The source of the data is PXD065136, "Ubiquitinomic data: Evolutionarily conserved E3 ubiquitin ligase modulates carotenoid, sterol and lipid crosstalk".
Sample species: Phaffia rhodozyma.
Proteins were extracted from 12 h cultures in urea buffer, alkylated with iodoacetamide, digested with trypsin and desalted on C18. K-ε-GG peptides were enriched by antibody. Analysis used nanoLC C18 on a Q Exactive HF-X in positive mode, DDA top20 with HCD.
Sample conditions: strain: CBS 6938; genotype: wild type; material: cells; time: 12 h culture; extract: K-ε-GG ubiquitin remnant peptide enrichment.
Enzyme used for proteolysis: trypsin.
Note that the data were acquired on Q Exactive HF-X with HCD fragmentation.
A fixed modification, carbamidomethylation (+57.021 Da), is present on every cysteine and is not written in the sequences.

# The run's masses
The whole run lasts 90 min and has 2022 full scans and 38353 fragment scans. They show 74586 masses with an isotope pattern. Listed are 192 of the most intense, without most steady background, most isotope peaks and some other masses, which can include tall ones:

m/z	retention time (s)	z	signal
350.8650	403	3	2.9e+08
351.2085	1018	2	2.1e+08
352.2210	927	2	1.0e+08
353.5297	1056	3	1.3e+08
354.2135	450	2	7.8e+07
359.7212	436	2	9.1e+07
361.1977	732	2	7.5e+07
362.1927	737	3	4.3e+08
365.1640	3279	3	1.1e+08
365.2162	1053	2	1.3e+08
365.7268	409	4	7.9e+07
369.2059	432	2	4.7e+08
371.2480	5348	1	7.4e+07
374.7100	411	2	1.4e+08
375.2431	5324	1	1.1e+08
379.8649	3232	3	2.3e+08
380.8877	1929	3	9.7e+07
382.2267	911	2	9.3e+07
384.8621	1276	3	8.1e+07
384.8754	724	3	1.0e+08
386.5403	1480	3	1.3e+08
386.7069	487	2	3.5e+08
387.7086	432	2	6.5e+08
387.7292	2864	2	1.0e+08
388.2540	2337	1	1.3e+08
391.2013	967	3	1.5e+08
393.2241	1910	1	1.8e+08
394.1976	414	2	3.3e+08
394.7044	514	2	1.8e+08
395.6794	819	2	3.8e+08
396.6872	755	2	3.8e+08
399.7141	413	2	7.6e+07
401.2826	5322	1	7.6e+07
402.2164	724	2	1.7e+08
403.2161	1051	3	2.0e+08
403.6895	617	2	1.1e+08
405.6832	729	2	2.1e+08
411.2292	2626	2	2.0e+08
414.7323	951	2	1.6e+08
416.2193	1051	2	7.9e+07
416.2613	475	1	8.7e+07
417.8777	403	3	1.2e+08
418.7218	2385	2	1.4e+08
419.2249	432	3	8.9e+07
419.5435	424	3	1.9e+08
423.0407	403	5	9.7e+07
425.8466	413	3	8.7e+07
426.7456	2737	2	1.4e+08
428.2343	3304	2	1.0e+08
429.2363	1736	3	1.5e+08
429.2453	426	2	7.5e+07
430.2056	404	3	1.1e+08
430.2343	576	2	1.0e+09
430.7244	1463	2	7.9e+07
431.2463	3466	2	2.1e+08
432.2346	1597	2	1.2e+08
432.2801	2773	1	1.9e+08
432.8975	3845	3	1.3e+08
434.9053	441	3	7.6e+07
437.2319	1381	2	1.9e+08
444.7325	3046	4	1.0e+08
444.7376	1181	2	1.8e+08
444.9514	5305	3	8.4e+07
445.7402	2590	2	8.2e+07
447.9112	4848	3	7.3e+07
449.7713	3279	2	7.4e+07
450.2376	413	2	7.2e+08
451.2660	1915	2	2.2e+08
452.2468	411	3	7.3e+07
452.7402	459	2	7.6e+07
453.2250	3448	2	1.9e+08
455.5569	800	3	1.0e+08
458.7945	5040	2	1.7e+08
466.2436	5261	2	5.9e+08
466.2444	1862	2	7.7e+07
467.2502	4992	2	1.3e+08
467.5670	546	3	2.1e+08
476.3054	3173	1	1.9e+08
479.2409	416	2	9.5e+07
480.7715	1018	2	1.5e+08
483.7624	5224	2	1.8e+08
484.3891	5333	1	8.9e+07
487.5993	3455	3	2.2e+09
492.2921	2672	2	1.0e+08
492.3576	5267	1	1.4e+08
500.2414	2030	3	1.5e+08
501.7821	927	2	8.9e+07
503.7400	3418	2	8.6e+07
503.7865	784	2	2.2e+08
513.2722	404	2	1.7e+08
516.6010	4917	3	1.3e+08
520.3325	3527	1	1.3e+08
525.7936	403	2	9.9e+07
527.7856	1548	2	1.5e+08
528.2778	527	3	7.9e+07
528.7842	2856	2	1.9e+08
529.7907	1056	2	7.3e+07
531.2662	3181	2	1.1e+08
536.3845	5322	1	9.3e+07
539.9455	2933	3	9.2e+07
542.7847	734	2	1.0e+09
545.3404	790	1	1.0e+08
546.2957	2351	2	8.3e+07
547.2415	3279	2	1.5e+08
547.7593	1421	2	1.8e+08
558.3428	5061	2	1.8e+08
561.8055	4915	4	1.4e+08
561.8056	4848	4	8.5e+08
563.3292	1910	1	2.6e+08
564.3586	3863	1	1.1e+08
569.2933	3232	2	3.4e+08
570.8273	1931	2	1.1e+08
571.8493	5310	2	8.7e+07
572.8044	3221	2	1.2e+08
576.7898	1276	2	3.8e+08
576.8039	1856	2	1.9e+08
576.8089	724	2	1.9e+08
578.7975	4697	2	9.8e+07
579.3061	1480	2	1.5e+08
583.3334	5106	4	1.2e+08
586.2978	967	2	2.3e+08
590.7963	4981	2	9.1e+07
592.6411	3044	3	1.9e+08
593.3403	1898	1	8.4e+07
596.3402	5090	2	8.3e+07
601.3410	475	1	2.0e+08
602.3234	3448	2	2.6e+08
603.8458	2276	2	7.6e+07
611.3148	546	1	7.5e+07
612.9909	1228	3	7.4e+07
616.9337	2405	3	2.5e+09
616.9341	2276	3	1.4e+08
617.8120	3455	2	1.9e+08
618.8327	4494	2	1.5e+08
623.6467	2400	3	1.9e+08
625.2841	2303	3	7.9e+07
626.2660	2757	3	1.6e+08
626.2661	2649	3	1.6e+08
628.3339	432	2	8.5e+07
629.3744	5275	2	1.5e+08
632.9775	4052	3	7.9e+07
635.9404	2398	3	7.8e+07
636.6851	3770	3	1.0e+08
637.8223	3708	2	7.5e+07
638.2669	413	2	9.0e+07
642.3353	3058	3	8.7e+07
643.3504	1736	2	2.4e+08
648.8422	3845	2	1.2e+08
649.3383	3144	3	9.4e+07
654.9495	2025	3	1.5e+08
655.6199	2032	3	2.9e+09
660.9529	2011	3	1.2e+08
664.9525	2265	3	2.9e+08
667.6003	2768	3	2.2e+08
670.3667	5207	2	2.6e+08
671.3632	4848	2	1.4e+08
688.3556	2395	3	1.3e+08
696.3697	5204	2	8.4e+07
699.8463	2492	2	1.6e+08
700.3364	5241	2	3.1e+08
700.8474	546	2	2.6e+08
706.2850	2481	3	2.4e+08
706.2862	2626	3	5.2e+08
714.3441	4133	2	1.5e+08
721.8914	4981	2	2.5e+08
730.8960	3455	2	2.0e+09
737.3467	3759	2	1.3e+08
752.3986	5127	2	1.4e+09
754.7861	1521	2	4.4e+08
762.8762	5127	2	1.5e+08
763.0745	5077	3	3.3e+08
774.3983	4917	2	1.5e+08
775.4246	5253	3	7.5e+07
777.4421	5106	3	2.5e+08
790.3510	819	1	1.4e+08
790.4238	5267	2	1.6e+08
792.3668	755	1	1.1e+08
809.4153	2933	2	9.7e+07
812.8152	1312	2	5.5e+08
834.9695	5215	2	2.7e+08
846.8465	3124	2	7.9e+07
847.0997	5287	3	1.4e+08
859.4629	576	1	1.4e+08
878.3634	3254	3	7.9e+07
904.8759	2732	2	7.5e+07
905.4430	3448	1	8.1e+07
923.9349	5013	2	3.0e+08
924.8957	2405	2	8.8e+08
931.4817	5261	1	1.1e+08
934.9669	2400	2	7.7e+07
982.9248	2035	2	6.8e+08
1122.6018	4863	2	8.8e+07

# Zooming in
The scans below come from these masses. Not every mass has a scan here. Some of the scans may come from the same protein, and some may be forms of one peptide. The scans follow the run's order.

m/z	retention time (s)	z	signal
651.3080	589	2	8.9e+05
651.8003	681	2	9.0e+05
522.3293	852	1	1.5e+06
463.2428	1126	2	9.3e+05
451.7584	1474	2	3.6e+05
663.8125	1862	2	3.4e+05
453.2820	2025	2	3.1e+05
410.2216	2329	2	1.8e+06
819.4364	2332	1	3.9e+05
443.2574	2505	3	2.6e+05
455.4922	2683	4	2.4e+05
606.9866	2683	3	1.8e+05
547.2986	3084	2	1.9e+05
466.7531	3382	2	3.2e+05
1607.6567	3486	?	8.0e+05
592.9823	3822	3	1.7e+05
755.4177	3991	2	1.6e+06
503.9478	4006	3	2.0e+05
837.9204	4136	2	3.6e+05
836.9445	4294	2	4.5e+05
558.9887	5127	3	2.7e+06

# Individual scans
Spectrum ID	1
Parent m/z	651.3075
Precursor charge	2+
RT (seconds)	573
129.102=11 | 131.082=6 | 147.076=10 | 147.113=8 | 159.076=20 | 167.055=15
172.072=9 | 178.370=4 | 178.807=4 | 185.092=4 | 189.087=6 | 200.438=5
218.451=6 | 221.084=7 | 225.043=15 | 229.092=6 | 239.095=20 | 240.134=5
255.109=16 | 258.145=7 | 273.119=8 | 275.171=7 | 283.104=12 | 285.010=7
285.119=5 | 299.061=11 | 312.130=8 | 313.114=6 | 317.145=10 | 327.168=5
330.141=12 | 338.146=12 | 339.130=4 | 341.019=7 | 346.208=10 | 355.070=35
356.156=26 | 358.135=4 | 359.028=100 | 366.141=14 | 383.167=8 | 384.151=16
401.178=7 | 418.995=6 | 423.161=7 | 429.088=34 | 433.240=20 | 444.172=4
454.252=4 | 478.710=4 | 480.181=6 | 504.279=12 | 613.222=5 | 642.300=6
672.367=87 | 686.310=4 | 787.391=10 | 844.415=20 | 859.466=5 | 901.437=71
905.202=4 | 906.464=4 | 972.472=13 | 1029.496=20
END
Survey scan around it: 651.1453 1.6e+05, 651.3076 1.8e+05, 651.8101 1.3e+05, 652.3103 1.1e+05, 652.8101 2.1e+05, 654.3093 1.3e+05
Annotated peaks:
147.113	y1 +K
275.171	y2 +Q
346.208	y3 +A
433.240	y4 +S
504.279	y5 +A
672.367	y7 +PA
787.391	y8 +D
844.415	y9 +G
901.437	y10 +G
972.472	y11 +A
1029.496	y12 +G
159.076	b2 +TG
273.119	b3 +N
330.141	b4 +G
401.178	b5 +A
129.102	y1-H2O
258.145	y2-NH3
255.109	b3-H2O
312.130	b4-H2O
313.114	b4-NH3
383.167	b5-H2O
384.151	b5-NH3
613.222	b8-NH3
131.082	a2
642.300	parent-H2O++
172.072	internal GN
229.092	internal GNG
240.134	internal PAA
327.168	internal PAAS
Likeliest peptide: TGNGAGGDPAASAQK (prob. 0.99)
From: SNARE protein TLG1/Syntaxin 6 (A0A0F7SXU4, Phaffia rhodozyma)

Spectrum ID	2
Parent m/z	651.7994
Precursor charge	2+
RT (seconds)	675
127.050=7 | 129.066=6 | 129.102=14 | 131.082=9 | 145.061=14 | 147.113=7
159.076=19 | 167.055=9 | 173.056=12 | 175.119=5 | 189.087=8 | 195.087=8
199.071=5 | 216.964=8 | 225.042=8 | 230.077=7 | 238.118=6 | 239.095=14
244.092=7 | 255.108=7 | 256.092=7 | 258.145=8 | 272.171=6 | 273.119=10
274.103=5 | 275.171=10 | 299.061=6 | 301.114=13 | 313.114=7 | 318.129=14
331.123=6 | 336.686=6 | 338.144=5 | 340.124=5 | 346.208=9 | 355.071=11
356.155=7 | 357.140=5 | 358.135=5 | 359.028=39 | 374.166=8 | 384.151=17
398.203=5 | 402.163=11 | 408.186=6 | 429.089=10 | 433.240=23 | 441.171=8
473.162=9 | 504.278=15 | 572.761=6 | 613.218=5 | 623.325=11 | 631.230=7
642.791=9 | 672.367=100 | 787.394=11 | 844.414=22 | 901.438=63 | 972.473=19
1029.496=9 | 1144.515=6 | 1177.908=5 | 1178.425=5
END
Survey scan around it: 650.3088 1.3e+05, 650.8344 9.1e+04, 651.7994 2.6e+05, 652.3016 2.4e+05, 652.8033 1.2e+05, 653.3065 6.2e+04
Compared with scan 1, the neutral mass is about 0.98 Da heavier. The peaks in common include scan 1's y4, y5, y7, y8, y9, y10, y11 and y12. Moved by the same mass: scan 1's b3 to 274.103, b4 to 331.123, b5 to 402.163.
Annotated peaks:
147.113	y1 +K
275.171	y2 +Q
346.208	y3 +A
433.240	y4 +S
504.278	y5 +A
672.367	y7 +PA
336.686	y7++
787.394	y8 +D
844.414	y9 +G
901.438	y10 +G
972.473	y11 +A
1029.496	y12 +G
1144.515	y13 +N[Deamidated]
572.761	y13++
159.076	b2 +TG
274.103	b3 +N[Deamidated]
331.123	b4 +G
402.163	b5 +A
631.230	b8 +GGD
129.102	y1-H2O
258.145	y2-NH3
256.092	b3-H2O
313.114	b4-H2O
384.151	b5-H2O
441.171	b6-H2O
613.218	b8-H2O
131.082	a2
374.166	a5
642.791	parent-H2O++
129.066	internal GA
145.061	internal GN[Deamidated]-CO
173.056	internal GN[Deamidated]
230.077	internal GN[Deamidated]G
244.092	internal N[Deamidated]GA
301.114	internal GN[Deamidated]GA
398.203	internal PAASA
Likeliest peptide: TGN[Deamidated]GAGGDPAASAQK (prob. 0.98)
From: SNARE protein TLG1/Syntaxin 6 (A0A0F7SXU4, Phaffia rhodozyma)

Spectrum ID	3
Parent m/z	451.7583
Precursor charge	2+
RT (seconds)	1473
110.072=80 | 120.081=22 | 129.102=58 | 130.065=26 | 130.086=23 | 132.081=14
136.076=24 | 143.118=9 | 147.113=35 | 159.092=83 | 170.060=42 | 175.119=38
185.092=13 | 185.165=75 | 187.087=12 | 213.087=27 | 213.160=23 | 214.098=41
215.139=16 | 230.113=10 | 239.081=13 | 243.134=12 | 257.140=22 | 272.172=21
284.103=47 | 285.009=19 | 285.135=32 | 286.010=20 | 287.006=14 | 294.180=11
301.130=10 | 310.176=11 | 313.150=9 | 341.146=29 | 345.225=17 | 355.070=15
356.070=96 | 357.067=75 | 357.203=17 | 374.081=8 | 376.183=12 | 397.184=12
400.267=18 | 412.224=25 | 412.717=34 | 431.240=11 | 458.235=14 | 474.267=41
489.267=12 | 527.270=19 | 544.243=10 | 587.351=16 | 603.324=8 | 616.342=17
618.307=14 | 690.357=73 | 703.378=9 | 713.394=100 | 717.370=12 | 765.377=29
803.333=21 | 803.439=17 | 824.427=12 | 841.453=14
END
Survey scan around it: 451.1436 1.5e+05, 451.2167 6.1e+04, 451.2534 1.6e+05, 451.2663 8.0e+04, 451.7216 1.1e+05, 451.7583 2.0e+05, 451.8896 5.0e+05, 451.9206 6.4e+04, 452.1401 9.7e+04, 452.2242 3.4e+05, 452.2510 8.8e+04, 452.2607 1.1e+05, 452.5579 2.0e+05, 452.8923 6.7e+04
Annotated peaks:
147.113	y1 +K
294.180	y2 +F
431.240	y3 +H
603.324	y5 +AT
690.357	y6 +S
803.439	y7 +L
213.160	b2 +VL
129.102	y1-H2O
130.086	y1-NH3
185.165	a2
397.184	internal SATH
110.072	imm. H
120.081	imm. F
Likeliest peptide: VLSATHFK (prob. 0.99)
From: Vacuolar protein sorting-associated protein 4 (A0A0F7SGK4, Phaffia rhodozyma)
Likely also present: WNPDQPSEKPR (3+), giving y1 175.119, y2 272.172, b2 301.130, y3 400.267, y5 616.342, y6 713.394, y7 841.453

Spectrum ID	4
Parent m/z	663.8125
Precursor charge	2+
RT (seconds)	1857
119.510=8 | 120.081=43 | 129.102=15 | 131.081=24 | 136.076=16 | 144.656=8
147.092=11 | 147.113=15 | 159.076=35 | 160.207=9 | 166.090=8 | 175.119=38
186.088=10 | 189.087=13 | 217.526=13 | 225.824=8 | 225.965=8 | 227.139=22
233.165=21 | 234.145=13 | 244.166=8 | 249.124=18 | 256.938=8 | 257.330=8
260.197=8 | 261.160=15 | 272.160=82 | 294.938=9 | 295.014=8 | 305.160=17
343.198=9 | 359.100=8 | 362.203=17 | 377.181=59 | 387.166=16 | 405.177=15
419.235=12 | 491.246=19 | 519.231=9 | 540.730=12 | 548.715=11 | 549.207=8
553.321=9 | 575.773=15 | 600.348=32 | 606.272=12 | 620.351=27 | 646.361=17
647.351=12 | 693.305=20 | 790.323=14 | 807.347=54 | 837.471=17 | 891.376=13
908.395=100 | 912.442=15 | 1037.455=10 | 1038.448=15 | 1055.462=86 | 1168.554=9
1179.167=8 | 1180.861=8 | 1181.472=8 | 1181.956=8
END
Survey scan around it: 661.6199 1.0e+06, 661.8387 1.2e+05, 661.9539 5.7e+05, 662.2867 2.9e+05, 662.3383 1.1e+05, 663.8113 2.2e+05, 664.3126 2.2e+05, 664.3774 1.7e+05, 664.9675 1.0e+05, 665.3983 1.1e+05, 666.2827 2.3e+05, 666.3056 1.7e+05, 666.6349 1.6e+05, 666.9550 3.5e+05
Annotated peaks:
147.113	y1 +K
234.145	y2 +S
362.203	y3 +Q
491.246	y4 +E
606.272	y5 +D
693.305	y6 +S
807.347	y7 +N
908.395	y8 +T
1055.462	y9 +F
1168.554	y10 +I
159.076	b2 +SA
272.160	b3 +I
129.102	y1-H2O
790.323	y7-NH3
891.376	y8-NH3
1037.455	y9-H2O
519.231	y9-H2O++
575.773	y10-H2O++
131.081	a2
244.166	a3
233.165	internal IF-CO
249.124	internal FT
261.160	internal IF
120.081	imm. F
Likeliest peptide: SAIFTNSDEQSK (prob. 0.99)
From: peptide-methionine (S)-S-oxide reductase (A0A0F7SU22, Phaffia rhodozyma)

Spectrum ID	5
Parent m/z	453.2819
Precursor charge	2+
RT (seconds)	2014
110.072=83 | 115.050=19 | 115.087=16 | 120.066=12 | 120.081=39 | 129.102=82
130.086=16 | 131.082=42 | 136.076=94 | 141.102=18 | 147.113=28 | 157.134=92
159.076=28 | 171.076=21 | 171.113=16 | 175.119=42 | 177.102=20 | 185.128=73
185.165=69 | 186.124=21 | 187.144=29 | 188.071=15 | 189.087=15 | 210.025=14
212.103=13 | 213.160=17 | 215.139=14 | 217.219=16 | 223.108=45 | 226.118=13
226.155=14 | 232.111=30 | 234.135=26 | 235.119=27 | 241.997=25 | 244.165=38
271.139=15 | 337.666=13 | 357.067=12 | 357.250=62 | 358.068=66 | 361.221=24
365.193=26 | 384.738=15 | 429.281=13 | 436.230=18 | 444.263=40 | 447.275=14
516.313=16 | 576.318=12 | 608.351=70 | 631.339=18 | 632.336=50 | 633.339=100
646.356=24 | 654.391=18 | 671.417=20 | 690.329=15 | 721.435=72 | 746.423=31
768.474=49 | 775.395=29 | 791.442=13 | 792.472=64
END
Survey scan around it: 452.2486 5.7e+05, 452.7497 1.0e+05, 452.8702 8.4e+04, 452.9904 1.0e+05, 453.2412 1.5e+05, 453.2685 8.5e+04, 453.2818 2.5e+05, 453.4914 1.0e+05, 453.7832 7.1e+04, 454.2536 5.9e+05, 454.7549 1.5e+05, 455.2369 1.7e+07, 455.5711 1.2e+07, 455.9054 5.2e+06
Annotated peaks:
147.113	y1 +K
357.250	y3 +PL
608.351	y6 +GGH
721.435	y7 +L
361.221	y7++
792.472	y8 +A
185.128	b2 +IA
129.102	y1-H2O
130.086	y1-NH3
157.134	a2
365.193	internal LGGH
110.072	imm. H
Likeliest peptide: IALGGHPLK (prob. 0.90)
From: Succinate-semialdehyde dehydrogenase, mitochondrial (A0A0F7SP90, Phaffia rhodozyma)

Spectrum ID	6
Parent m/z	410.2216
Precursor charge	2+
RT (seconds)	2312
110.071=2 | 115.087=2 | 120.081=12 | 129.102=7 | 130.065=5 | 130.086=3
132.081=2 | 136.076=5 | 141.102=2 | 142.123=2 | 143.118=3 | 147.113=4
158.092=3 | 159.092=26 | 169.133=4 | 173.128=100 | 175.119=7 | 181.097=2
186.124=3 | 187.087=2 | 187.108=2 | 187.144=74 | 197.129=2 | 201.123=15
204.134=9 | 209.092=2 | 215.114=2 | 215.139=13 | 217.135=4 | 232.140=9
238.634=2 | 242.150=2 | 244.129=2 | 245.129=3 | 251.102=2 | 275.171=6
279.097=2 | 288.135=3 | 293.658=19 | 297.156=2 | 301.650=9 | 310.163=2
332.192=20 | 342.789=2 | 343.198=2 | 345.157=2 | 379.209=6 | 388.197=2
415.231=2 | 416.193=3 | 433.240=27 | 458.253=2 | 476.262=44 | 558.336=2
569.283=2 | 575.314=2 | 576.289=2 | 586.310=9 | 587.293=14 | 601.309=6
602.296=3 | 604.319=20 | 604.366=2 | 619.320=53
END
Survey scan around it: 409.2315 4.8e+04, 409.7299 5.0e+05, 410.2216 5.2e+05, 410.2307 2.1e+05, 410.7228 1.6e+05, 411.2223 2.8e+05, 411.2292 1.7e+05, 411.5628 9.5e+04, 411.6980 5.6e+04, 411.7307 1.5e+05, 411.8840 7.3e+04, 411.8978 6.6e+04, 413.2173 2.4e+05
Annotated peaks:
147.113	y1 +K
204.134	y2 +G
275.171	y3 +A
332.192	y4 +G
433.240	y5 +T
619.320	y6 +W
310.163	y6++
201.123	b2 +SL
129.102	y1-H2O
130.086	y1-NH3
186.124	y2-H2O
187.108	y2-NH3
415.231	y5-H2O
601.309	y6-H2O
602.296	y6-NH3
301.650	y6-NH3++
173.128	a2
288.135	internal WT
345.157	internal WTG
416.193	internal WTGA
159.092	imm. W
Likeliest peptide: SLWTGAGK (prob. 0.99)
From: SNARE protein TLG1/Syntaxin 6 (A0A0F7SXU4, Phaffia rhodozyma)

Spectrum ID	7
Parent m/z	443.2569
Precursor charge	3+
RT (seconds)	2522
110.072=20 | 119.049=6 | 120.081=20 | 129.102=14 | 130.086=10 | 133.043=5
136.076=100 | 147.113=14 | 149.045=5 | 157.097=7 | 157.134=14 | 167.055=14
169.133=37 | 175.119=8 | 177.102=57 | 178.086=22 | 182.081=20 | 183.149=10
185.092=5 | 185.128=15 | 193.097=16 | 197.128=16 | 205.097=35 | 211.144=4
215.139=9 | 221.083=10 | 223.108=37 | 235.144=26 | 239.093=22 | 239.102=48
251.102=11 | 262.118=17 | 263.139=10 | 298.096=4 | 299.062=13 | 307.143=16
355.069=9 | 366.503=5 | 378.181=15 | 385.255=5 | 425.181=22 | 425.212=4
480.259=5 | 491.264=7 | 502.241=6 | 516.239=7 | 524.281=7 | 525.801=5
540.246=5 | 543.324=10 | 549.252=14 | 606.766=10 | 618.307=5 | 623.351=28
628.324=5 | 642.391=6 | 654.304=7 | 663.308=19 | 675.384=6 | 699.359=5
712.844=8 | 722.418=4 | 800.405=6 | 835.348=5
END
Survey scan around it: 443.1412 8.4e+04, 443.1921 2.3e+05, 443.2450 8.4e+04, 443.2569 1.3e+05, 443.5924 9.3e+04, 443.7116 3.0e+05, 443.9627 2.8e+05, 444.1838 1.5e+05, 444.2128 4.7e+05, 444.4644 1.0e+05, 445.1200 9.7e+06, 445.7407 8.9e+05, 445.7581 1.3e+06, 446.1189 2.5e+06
Annotated peaks:
147.113	y1 +K
618.307	y5
480.259	y7++ +VK[GG]
185.128	b2 +IA
129.102	y1-H2O
130.086	y1-NH3
157.134	a2
Likeliest peptide: IALAVK[GG]DEVQK (prob. 0.90)
From: peptide-methionine (S)-S-oxide reductase (A0A0F7SU22, Phaffia rhodozyma)
Likely also present: YVVVSYR (2+), giving y1 175.119, b2 263.139, y3 425.212, y4 524.281, y5 623.351, y6 722.418

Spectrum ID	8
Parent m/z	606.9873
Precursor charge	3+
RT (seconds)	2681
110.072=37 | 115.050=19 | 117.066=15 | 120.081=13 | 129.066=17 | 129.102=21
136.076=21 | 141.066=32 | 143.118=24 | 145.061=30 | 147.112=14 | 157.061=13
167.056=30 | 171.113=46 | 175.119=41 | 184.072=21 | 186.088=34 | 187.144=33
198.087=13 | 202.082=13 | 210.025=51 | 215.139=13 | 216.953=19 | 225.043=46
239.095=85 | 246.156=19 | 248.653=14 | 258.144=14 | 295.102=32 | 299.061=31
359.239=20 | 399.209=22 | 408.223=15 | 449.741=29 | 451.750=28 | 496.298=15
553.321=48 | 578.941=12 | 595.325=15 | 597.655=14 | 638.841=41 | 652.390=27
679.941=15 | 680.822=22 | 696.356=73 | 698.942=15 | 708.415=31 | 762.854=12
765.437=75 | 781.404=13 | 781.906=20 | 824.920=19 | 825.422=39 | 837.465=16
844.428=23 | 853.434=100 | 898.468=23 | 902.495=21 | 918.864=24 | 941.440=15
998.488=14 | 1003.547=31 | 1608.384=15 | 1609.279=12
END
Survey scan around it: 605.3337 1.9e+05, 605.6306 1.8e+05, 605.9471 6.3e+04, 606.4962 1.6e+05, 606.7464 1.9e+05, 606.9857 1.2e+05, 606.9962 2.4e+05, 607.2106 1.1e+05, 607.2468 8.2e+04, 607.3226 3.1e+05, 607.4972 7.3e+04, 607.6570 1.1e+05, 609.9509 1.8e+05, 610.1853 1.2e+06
Annotated peaks:
175.119	y1 +R
399.209	y3 +HS
708.415	y6 +PVI
765.437	y7 +G
902.495	y8 +H
451.750	y8++
1003.547	y9 +T
595.325	y11++ +SV
638.841	y12++ +S
696.356	y13++ +D
781.404	y15++ +GL
824.920	y16++ +S
853.434	y17++ +G
171.113	b2 +IG
258.144	b3 +S
844.428	y17-H2O++
143.118	a2
184.072	internal GSG-H2O
202.082	internal GSG
110.072	imm. H
781.906	y15++ M+1
Likeliest peptide: IGSGLDSSVTHGPVIHSR (prob. 0.99)
From: Succinate-semialdehyde dehydrogenase, mitochondrial (A0A0F7SP90, Phaffia rhodozyma)

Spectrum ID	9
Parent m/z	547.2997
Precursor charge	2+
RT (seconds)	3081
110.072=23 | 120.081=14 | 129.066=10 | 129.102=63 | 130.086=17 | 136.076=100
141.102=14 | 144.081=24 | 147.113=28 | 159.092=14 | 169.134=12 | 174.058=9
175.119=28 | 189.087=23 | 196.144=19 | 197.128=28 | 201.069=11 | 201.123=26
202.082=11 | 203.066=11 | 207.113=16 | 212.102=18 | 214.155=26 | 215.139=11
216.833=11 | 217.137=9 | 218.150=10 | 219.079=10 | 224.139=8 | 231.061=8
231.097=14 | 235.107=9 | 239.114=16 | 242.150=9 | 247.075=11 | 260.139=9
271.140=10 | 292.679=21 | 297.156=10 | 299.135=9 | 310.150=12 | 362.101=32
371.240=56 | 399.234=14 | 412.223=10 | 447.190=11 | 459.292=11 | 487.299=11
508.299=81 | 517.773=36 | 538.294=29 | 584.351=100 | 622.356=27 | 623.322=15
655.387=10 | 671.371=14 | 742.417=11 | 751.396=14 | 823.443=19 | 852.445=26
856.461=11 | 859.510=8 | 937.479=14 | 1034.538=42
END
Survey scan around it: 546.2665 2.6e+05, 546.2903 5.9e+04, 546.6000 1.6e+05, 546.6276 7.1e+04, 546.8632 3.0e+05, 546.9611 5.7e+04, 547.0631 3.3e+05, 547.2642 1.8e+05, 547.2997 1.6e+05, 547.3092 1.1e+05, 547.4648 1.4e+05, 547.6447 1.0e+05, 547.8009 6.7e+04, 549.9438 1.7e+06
Annotated peaks:
147.113	y1 +K
218.150	y2 +A
459.292	y4 +LQ
622.356	y5 +Y
751.396	y6 +E
852.445	y7 +T
242.150	b2 +QI
129.102	y1-H2O
130.086	y1-NH3
201.123	y2-NH3
224.139	b2-H2O
214.155	a2
538.294	parent-H2O++
136.076	imm. Y
Likeliest peptide: QITEYLQAK (prob. 0.99)
From: Adenylyl-sulfate kinase (A0A0F7SLB2, Phaffia rhodozyma)

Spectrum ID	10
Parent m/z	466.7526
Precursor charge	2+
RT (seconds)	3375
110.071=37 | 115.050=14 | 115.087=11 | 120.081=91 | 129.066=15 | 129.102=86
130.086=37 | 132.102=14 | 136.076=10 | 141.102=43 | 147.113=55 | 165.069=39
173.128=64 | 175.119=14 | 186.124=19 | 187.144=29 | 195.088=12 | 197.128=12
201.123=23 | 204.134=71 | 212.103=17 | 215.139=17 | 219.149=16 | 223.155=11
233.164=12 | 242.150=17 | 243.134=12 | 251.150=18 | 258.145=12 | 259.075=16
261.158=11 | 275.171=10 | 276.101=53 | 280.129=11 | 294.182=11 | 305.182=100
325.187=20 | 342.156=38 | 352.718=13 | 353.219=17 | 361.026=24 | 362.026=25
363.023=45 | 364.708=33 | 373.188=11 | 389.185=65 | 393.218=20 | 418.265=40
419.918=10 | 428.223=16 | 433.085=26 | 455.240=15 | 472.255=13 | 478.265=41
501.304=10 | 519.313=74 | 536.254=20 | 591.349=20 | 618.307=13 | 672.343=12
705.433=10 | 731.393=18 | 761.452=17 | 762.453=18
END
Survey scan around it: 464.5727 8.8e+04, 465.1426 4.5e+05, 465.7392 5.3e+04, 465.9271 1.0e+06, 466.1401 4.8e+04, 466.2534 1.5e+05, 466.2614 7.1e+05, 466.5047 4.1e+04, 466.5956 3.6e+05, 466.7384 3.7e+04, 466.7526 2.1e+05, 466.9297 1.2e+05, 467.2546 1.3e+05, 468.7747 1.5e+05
Annotated peaks:
147.113	y1 +K
294.182	y2 +F
478.265	y4 +PS
591.349	y5 +L
364.708	y6++ +H
393.218	y7++ +G
342.156	b3 +FGH
455.240	b4 +L
129.102	y1-H2O
130.086	y1-NH3
110.071	imm. H
120.081	imm. F
Likeliest peptide: FGHLPSFK (prob. 0.99)
From: peptide-methionine (S)-S-oxide reductase (A0A0F7SU22, Phaffia rhodozyma)

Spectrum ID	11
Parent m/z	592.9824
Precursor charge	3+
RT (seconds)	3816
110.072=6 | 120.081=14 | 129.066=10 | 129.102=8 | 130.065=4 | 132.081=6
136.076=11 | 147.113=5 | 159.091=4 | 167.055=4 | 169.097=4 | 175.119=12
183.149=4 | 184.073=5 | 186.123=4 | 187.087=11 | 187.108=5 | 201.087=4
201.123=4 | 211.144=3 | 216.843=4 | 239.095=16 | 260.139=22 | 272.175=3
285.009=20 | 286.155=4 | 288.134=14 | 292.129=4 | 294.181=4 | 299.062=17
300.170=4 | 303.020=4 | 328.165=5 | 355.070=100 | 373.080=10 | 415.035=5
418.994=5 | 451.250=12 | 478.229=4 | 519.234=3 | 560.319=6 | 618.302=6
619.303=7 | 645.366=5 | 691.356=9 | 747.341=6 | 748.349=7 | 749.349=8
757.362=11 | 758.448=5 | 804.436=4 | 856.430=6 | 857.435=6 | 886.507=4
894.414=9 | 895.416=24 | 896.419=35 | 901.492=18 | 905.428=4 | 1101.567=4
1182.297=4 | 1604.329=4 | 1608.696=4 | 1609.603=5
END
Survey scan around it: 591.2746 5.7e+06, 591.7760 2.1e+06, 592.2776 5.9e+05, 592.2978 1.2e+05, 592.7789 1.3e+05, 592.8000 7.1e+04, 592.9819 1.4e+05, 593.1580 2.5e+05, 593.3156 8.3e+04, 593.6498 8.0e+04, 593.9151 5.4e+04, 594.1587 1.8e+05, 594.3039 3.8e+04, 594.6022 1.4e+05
Annotated peaks:
147.113	y1 +K
560.319	y4 +NK[GG]G
691.356	y5 +M
804.436	y6 +L
901.492	y7 +P
451.250	y7++
1101.567	y9 +AE
187.108	b2 +VS
478.229	b5 +AGY
129.102	y1-H2O
186.123	y2-H2O
169.097	b2-H2O
136.076	imm. Y
Likeliest peptide: VSAGYVVAEPLMNK[GG]GK (prob. 0.90)
From: Uncharacterized protein (A0A0F7SYA6, Phaffia rhodozyma)

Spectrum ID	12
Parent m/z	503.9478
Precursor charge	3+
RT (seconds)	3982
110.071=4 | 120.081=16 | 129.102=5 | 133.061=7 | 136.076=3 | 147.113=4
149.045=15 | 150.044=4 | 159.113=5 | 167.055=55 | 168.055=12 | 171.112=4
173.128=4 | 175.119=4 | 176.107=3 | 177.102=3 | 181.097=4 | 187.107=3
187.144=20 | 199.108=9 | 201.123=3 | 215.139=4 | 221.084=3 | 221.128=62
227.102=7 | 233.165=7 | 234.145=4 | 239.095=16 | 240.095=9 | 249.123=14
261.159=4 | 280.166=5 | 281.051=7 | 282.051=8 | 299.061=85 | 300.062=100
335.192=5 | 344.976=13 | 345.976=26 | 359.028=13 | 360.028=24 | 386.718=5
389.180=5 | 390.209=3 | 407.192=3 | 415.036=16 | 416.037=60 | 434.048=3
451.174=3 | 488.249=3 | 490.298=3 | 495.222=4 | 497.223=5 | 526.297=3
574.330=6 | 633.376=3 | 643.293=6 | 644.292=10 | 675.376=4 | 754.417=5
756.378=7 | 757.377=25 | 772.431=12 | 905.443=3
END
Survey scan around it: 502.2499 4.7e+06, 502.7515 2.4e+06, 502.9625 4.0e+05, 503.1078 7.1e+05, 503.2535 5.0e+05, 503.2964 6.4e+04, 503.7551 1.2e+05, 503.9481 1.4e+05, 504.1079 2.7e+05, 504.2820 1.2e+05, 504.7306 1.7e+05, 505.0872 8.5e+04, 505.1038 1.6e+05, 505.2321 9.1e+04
Annotated peaks:
175.119	y1 +R
390.209	y3 +QS
574.330	y5 +AI
675.376	y6 +T
772.431	y7 +P
386.718	y7++
215.139	b2 +TI
754.417	y7-H2O
526.297	y10-H2O++
187.144	a2
Likeliest peptide: TIPEPTVPTAIQSR (prob. 0.90)
From: peptide-methionine (S)-S-oxide reductase (A0A0F7SU22, Phaffia rhodozyma)

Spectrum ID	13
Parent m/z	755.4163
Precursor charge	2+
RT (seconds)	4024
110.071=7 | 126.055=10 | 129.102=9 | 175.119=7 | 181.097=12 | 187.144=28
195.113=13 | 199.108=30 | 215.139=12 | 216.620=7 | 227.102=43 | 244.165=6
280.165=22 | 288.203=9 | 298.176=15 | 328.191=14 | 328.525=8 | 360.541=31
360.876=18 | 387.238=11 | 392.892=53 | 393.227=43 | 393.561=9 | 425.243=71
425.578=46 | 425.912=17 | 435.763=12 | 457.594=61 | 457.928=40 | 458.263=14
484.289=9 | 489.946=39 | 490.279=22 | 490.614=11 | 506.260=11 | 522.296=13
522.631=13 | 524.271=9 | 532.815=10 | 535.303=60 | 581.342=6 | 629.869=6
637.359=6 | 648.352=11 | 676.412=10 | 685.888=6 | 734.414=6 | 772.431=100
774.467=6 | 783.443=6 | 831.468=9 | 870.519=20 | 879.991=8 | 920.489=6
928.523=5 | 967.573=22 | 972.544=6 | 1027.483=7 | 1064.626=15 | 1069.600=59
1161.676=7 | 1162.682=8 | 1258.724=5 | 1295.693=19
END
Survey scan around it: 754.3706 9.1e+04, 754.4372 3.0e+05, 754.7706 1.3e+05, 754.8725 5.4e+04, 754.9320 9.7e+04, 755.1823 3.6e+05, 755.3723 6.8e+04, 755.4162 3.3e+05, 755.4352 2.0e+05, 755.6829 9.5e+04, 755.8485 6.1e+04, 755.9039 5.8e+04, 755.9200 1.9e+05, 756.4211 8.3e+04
Same neutral mass as scan 12, at another charge. The peaks in common include scan 12's b2, y1 and y7.
Annotated peaks:
175.119	y1 +R
772.431	y7
972.544	y9 +TV
1069.600	y10 +P
535.303	y10++
1295.693	y12 +PE
648.352	y12++
215.139	b2 +TI
187.144	a2
280.165	internal PTV-H2O
298.176	internal PTV
524.271	internal PEPTV
Likeliest peptide: TIPEPTVPTAIQSR (prob. 0.90)
From: peptide-methionine (S)-S-oxide reductase (A0A0F7SU22, Phaffia rhodozyma)

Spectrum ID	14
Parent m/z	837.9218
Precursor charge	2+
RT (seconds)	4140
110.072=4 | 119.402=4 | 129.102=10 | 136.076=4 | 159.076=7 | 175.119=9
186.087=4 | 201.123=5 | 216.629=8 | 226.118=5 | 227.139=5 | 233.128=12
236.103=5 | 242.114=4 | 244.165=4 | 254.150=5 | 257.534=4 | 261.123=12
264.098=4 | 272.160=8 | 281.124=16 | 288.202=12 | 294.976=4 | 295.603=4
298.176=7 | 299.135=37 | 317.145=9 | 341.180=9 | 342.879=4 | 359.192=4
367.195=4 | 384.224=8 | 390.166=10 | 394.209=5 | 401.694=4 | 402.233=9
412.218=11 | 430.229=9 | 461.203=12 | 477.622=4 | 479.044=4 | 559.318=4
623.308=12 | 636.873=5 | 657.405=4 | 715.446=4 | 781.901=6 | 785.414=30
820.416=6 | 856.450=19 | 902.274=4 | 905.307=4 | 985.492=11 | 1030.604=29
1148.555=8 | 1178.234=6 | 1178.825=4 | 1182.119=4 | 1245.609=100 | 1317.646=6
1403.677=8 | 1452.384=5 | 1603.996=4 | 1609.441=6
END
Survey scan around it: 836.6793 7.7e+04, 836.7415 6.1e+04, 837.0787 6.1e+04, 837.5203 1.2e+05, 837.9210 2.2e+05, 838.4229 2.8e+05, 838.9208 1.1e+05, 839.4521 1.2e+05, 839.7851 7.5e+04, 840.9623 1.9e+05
Annotated peaks:
175.119	y1 +R
288.202	y2 +I
559.318	y5 +AAE
785.414	y7 +PE
856.450	y8 +A
985.492	y9 +E
1148.555	y10 +Y
1245.609	y11 +P
623.308	y11++
1403.677	y13 +SA
159.076	b2 +TG
272.160	b3 +I
359.192	b4 +S
430.229	b5 +A
254.150	b3-H2O
341.180	b4-H2O
412.218	b5-H2O
244.165	a3
402.233	a5
201.123	internal IS
233.128	internal PY-CO
261.123	internal PY
390.166	internal PYE
461.203	internal APYE
136.076	imm. Y
Likeliest peptide: TGISAPYEAPEAAEIR (prob. 0.99)
From: Adenylyl-sulfate kinase (A0A0F7SLB2, Phaffia rhodozyma)

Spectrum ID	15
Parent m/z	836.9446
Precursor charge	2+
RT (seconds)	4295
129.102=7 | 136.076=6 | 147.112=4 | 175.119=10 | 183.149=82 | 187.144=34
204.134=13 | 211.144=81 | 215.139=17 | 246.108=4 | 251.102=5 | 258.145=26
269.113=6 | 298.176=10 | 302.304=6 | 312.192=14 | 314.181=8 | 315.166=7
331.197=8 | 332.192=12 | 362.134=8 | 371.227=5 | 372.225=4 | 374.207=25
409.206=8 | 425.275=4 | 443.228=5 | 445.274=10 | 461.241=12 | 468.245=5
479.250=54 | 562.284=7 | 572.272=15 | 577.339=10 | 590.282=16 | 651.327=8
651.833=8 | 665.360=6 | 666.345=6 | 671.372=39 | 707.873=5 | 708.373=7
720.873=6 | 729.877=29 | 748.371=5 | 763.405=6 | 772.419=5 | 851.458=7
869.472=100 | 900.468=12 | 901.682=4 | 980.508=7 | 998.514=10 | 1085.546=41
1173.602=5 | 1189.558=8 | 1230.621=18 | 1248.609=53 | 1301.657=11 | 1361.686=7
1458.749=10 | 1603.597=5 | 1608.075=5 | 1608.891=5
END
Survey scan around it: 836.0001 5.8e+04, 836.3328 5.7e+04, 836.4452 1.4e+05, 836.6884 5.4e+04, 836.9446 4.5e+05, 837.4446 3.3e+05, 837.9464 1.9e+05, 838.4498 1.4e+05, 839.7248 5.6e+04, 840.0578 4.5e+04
Annotated peaks:
175.119	y1 +R
577.339	y5
763.405	y7 +AD
900.468	y8 +H
1173.602	y11 +SSV
1230.621	y12 +G
1301.657	y13 +A
651.327	y13++
707.873	y14++ +L
258.145	b3 +TGV
371.227	b4 +L
772.419	b9
980.508	b11 +HA
651.833	y13++ M+1
708.373	y14++ M+1
Likeliest peptide: TGVLAGSSVHADAAFLR via the M+1 peak (prob. 0.90)
From: Oligoribonuclease (3'->5' exoribonuclease) (A0A0F7SR39, Phaffia rhodozyma)

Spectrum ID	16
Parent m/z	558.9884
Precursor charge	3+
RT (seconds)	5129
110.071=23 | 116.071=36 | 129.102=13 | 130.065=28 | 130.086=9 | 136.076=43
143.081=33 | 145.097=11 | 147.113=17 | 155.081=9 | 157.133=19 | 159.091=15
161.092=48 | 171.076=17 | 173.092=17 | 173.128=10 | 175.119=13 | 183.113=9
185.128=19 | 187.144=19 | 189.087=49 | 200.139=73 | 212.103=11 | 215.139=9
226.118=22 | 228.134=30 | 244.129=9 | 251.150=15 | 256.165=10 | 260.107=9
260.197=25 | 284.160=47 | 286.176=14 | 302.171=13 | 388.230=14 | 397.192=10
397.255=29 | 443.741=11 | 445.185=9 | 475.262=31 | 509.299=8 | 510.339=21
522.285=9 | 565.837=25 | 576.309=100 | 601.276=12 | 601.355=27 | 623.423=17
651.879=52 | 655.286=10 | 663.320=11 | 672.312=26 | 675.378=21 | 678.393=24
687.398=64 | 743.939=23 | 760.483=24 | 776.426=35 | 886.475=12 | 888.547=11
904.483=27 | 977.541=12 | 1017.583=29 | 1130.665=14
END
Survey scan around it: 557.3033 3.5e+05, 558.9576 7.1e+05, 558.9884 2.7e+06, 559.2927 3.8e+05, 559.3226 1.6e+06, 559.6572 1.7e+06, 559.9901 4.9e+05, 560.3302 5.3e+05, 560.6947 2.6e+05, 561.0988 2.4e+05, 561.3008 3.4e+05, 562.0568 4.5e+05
Annotated peaks:
147.113	y1 +K
260.197	y2 +L
397.255	y3 +H
510.339	y4 +L
623.423	y5 +L
760.483	y6 +H
888.547	y7 +Q
1017.583	y8 +E
509.299	y8++
1130.665	y9 +L
565.837	y9++
601.355	y10++ +A
651.879	y11++ +T
687.398	y12++ +A
743.939	y13++ +I
189.087	b2 +ST
302.171	b3 +I
129.102	y1-H2O
130.086	y1-NH3
678.393	y12-H2O++
171.076	b2-H2O
284.160	b3-H2O
161.092	a2
145.097	internal AT-CO
155.081	internal AT-H2O
157.133	internal IA-CO
173.092	internal AT
185.128	internal IA
187.144	internal TI-CO
215.139	internal TI
226.118	internal ATA-H2O
244.129	internal ATA
251.150	internal HL
286.176	internal TIA
110.071	imm. H
Likeliest peptide: STIATALEQHLLHLK (prob. 0.99)
From: Adenylyl-sulfate kinase (A0A0F7SLB2, Phaffia rhodozyma)
Likely also present: NIMQNAVQTVTSAAAR (3+), giving y1 175.119, b2 228.134, y4 388.230, y5 475.262, y6 576.309, b5 601.276, b6 672.312, y7 675.378, y8 776.426, y9 904.483

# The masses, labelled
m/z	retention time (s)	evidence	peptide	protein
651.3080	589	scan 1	TGNGAGGDPAASAQK	SNARE protein TLG1/Syntaxin 6 (A0A0F7SXU4)
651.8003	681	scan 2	TGN[Deamidated]GAGGDPAASAQK	SNARE protein TLG1/Syntaxin 6 (A0A0F7SXU4)
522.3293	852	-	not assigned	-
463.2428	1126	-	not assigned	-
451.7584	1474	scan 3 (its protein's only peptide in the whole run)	VLSATHFK	Vacuolar protein sorting-associated protein 4 (A0A0F7SGK4) (rests on one peptide)
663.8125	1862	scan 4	SAIFTNSDEQSK	peptide-methionine (S)-S-oxide reductase (A0A0F7SU22)
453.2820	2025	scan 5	IALGGHPLK	Succinate-semialdehyde dehydrogenase, mitochondrial (A0A0F7SP90)
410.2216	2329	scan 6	SLWTGAGK	SNARE protein TLG1/Syntaxin 6 (A0A0F7SXU4)
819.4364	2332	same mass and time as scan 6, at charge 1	SLWTGAGK	SNARE protein TLG1/Syntaxin 6 (A0A0F7SXU4)
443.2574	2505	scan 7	IALAVK[GG]DEVQK	peptide-methionine (S)-S-oxide reductase (A0A0F7SU22)
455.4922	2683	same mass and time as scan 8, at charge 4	IGSGLDSSVTHGPVIHSR	Succinate-semialdehyde dehydrogenase, mitochondrial (A0A0F7SP90)
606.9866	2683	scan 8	IGSGLDSSVTHGPVIHSR	Succinate-semialdehyde dehydrogenase, mitochondrial (A0A0F7SP90)
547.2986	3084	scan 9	QITEYLQAK	Adenylyl-sulfate kinase (A0A0F7SLB2)
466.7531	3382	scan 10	FGHLPSFK	peptide-methionine (S)-S-oxide reductase (A0A0F7SU22)
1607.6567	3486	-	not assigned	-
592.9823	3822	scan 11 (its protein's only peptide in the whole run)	VSAGYVVAEPLMNK[GG]GK	Uncharacterized protein (A0A0F7SYA6) (rests on one peptide)
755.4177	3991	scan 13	TIPEPTVPTAIQSR	peptide-methionine (S)-S-oxide reductase (A0A0F7SU22)
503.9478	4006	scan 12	TIPEPTVPTAIQSR	peptide-methionine (S)-S-oxide reductase (A0A0F7SU22)
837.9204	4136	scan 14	TGISAPYEAPEAAEIR	Adenylyl-sulfate kinase (A0A0F7SLB2)
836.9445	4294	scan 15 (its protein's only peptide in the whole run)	TGVLAGSSVHADAAFLR via the M+1 peak	Oligoribonuclease (3'->5' exoribonuclease) (A0A0F7SR39) (rests on one peptide)
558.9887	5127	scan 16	STIATALEQHLLHLK	Adenylyl-sulfate kinase (A0A0F7SLB2)

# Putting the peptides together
- Scans 1, 2 and 6: 2 peptides of SNARE protein TLG1/Syntaxin 6 (A0A0F7SXU4, Phaffia rhodozyma). These scans cover residues 305-312 and 468-482 of its 487 residues.
- Scans 4, 7, 10, 12 and 13: 4 peptides of peptide-methionine (S)-S-oxide reductase (A0A0F7SU22, Phaffia rhodozyma). These scans cover residues 77-90, 113-120 and 189-211 of its 258 residues.
- Scans 5 and 8: 2 peptides of Succinate-semialdehyde dehydrogenase, mitochondrial (A0A0F7SP90, Phaffia rhodozyma). These scans cover residues 356-373 and 392-400 of its 523 residues.
- Scans 9, 14 and 16: 3 peptides of Adenylyl-sulfate kinase (A0A0F7SLB2, Phaffia rhodozyma). These scans cover residues 39-53, 161-176 and 190-198 of its 203 residues.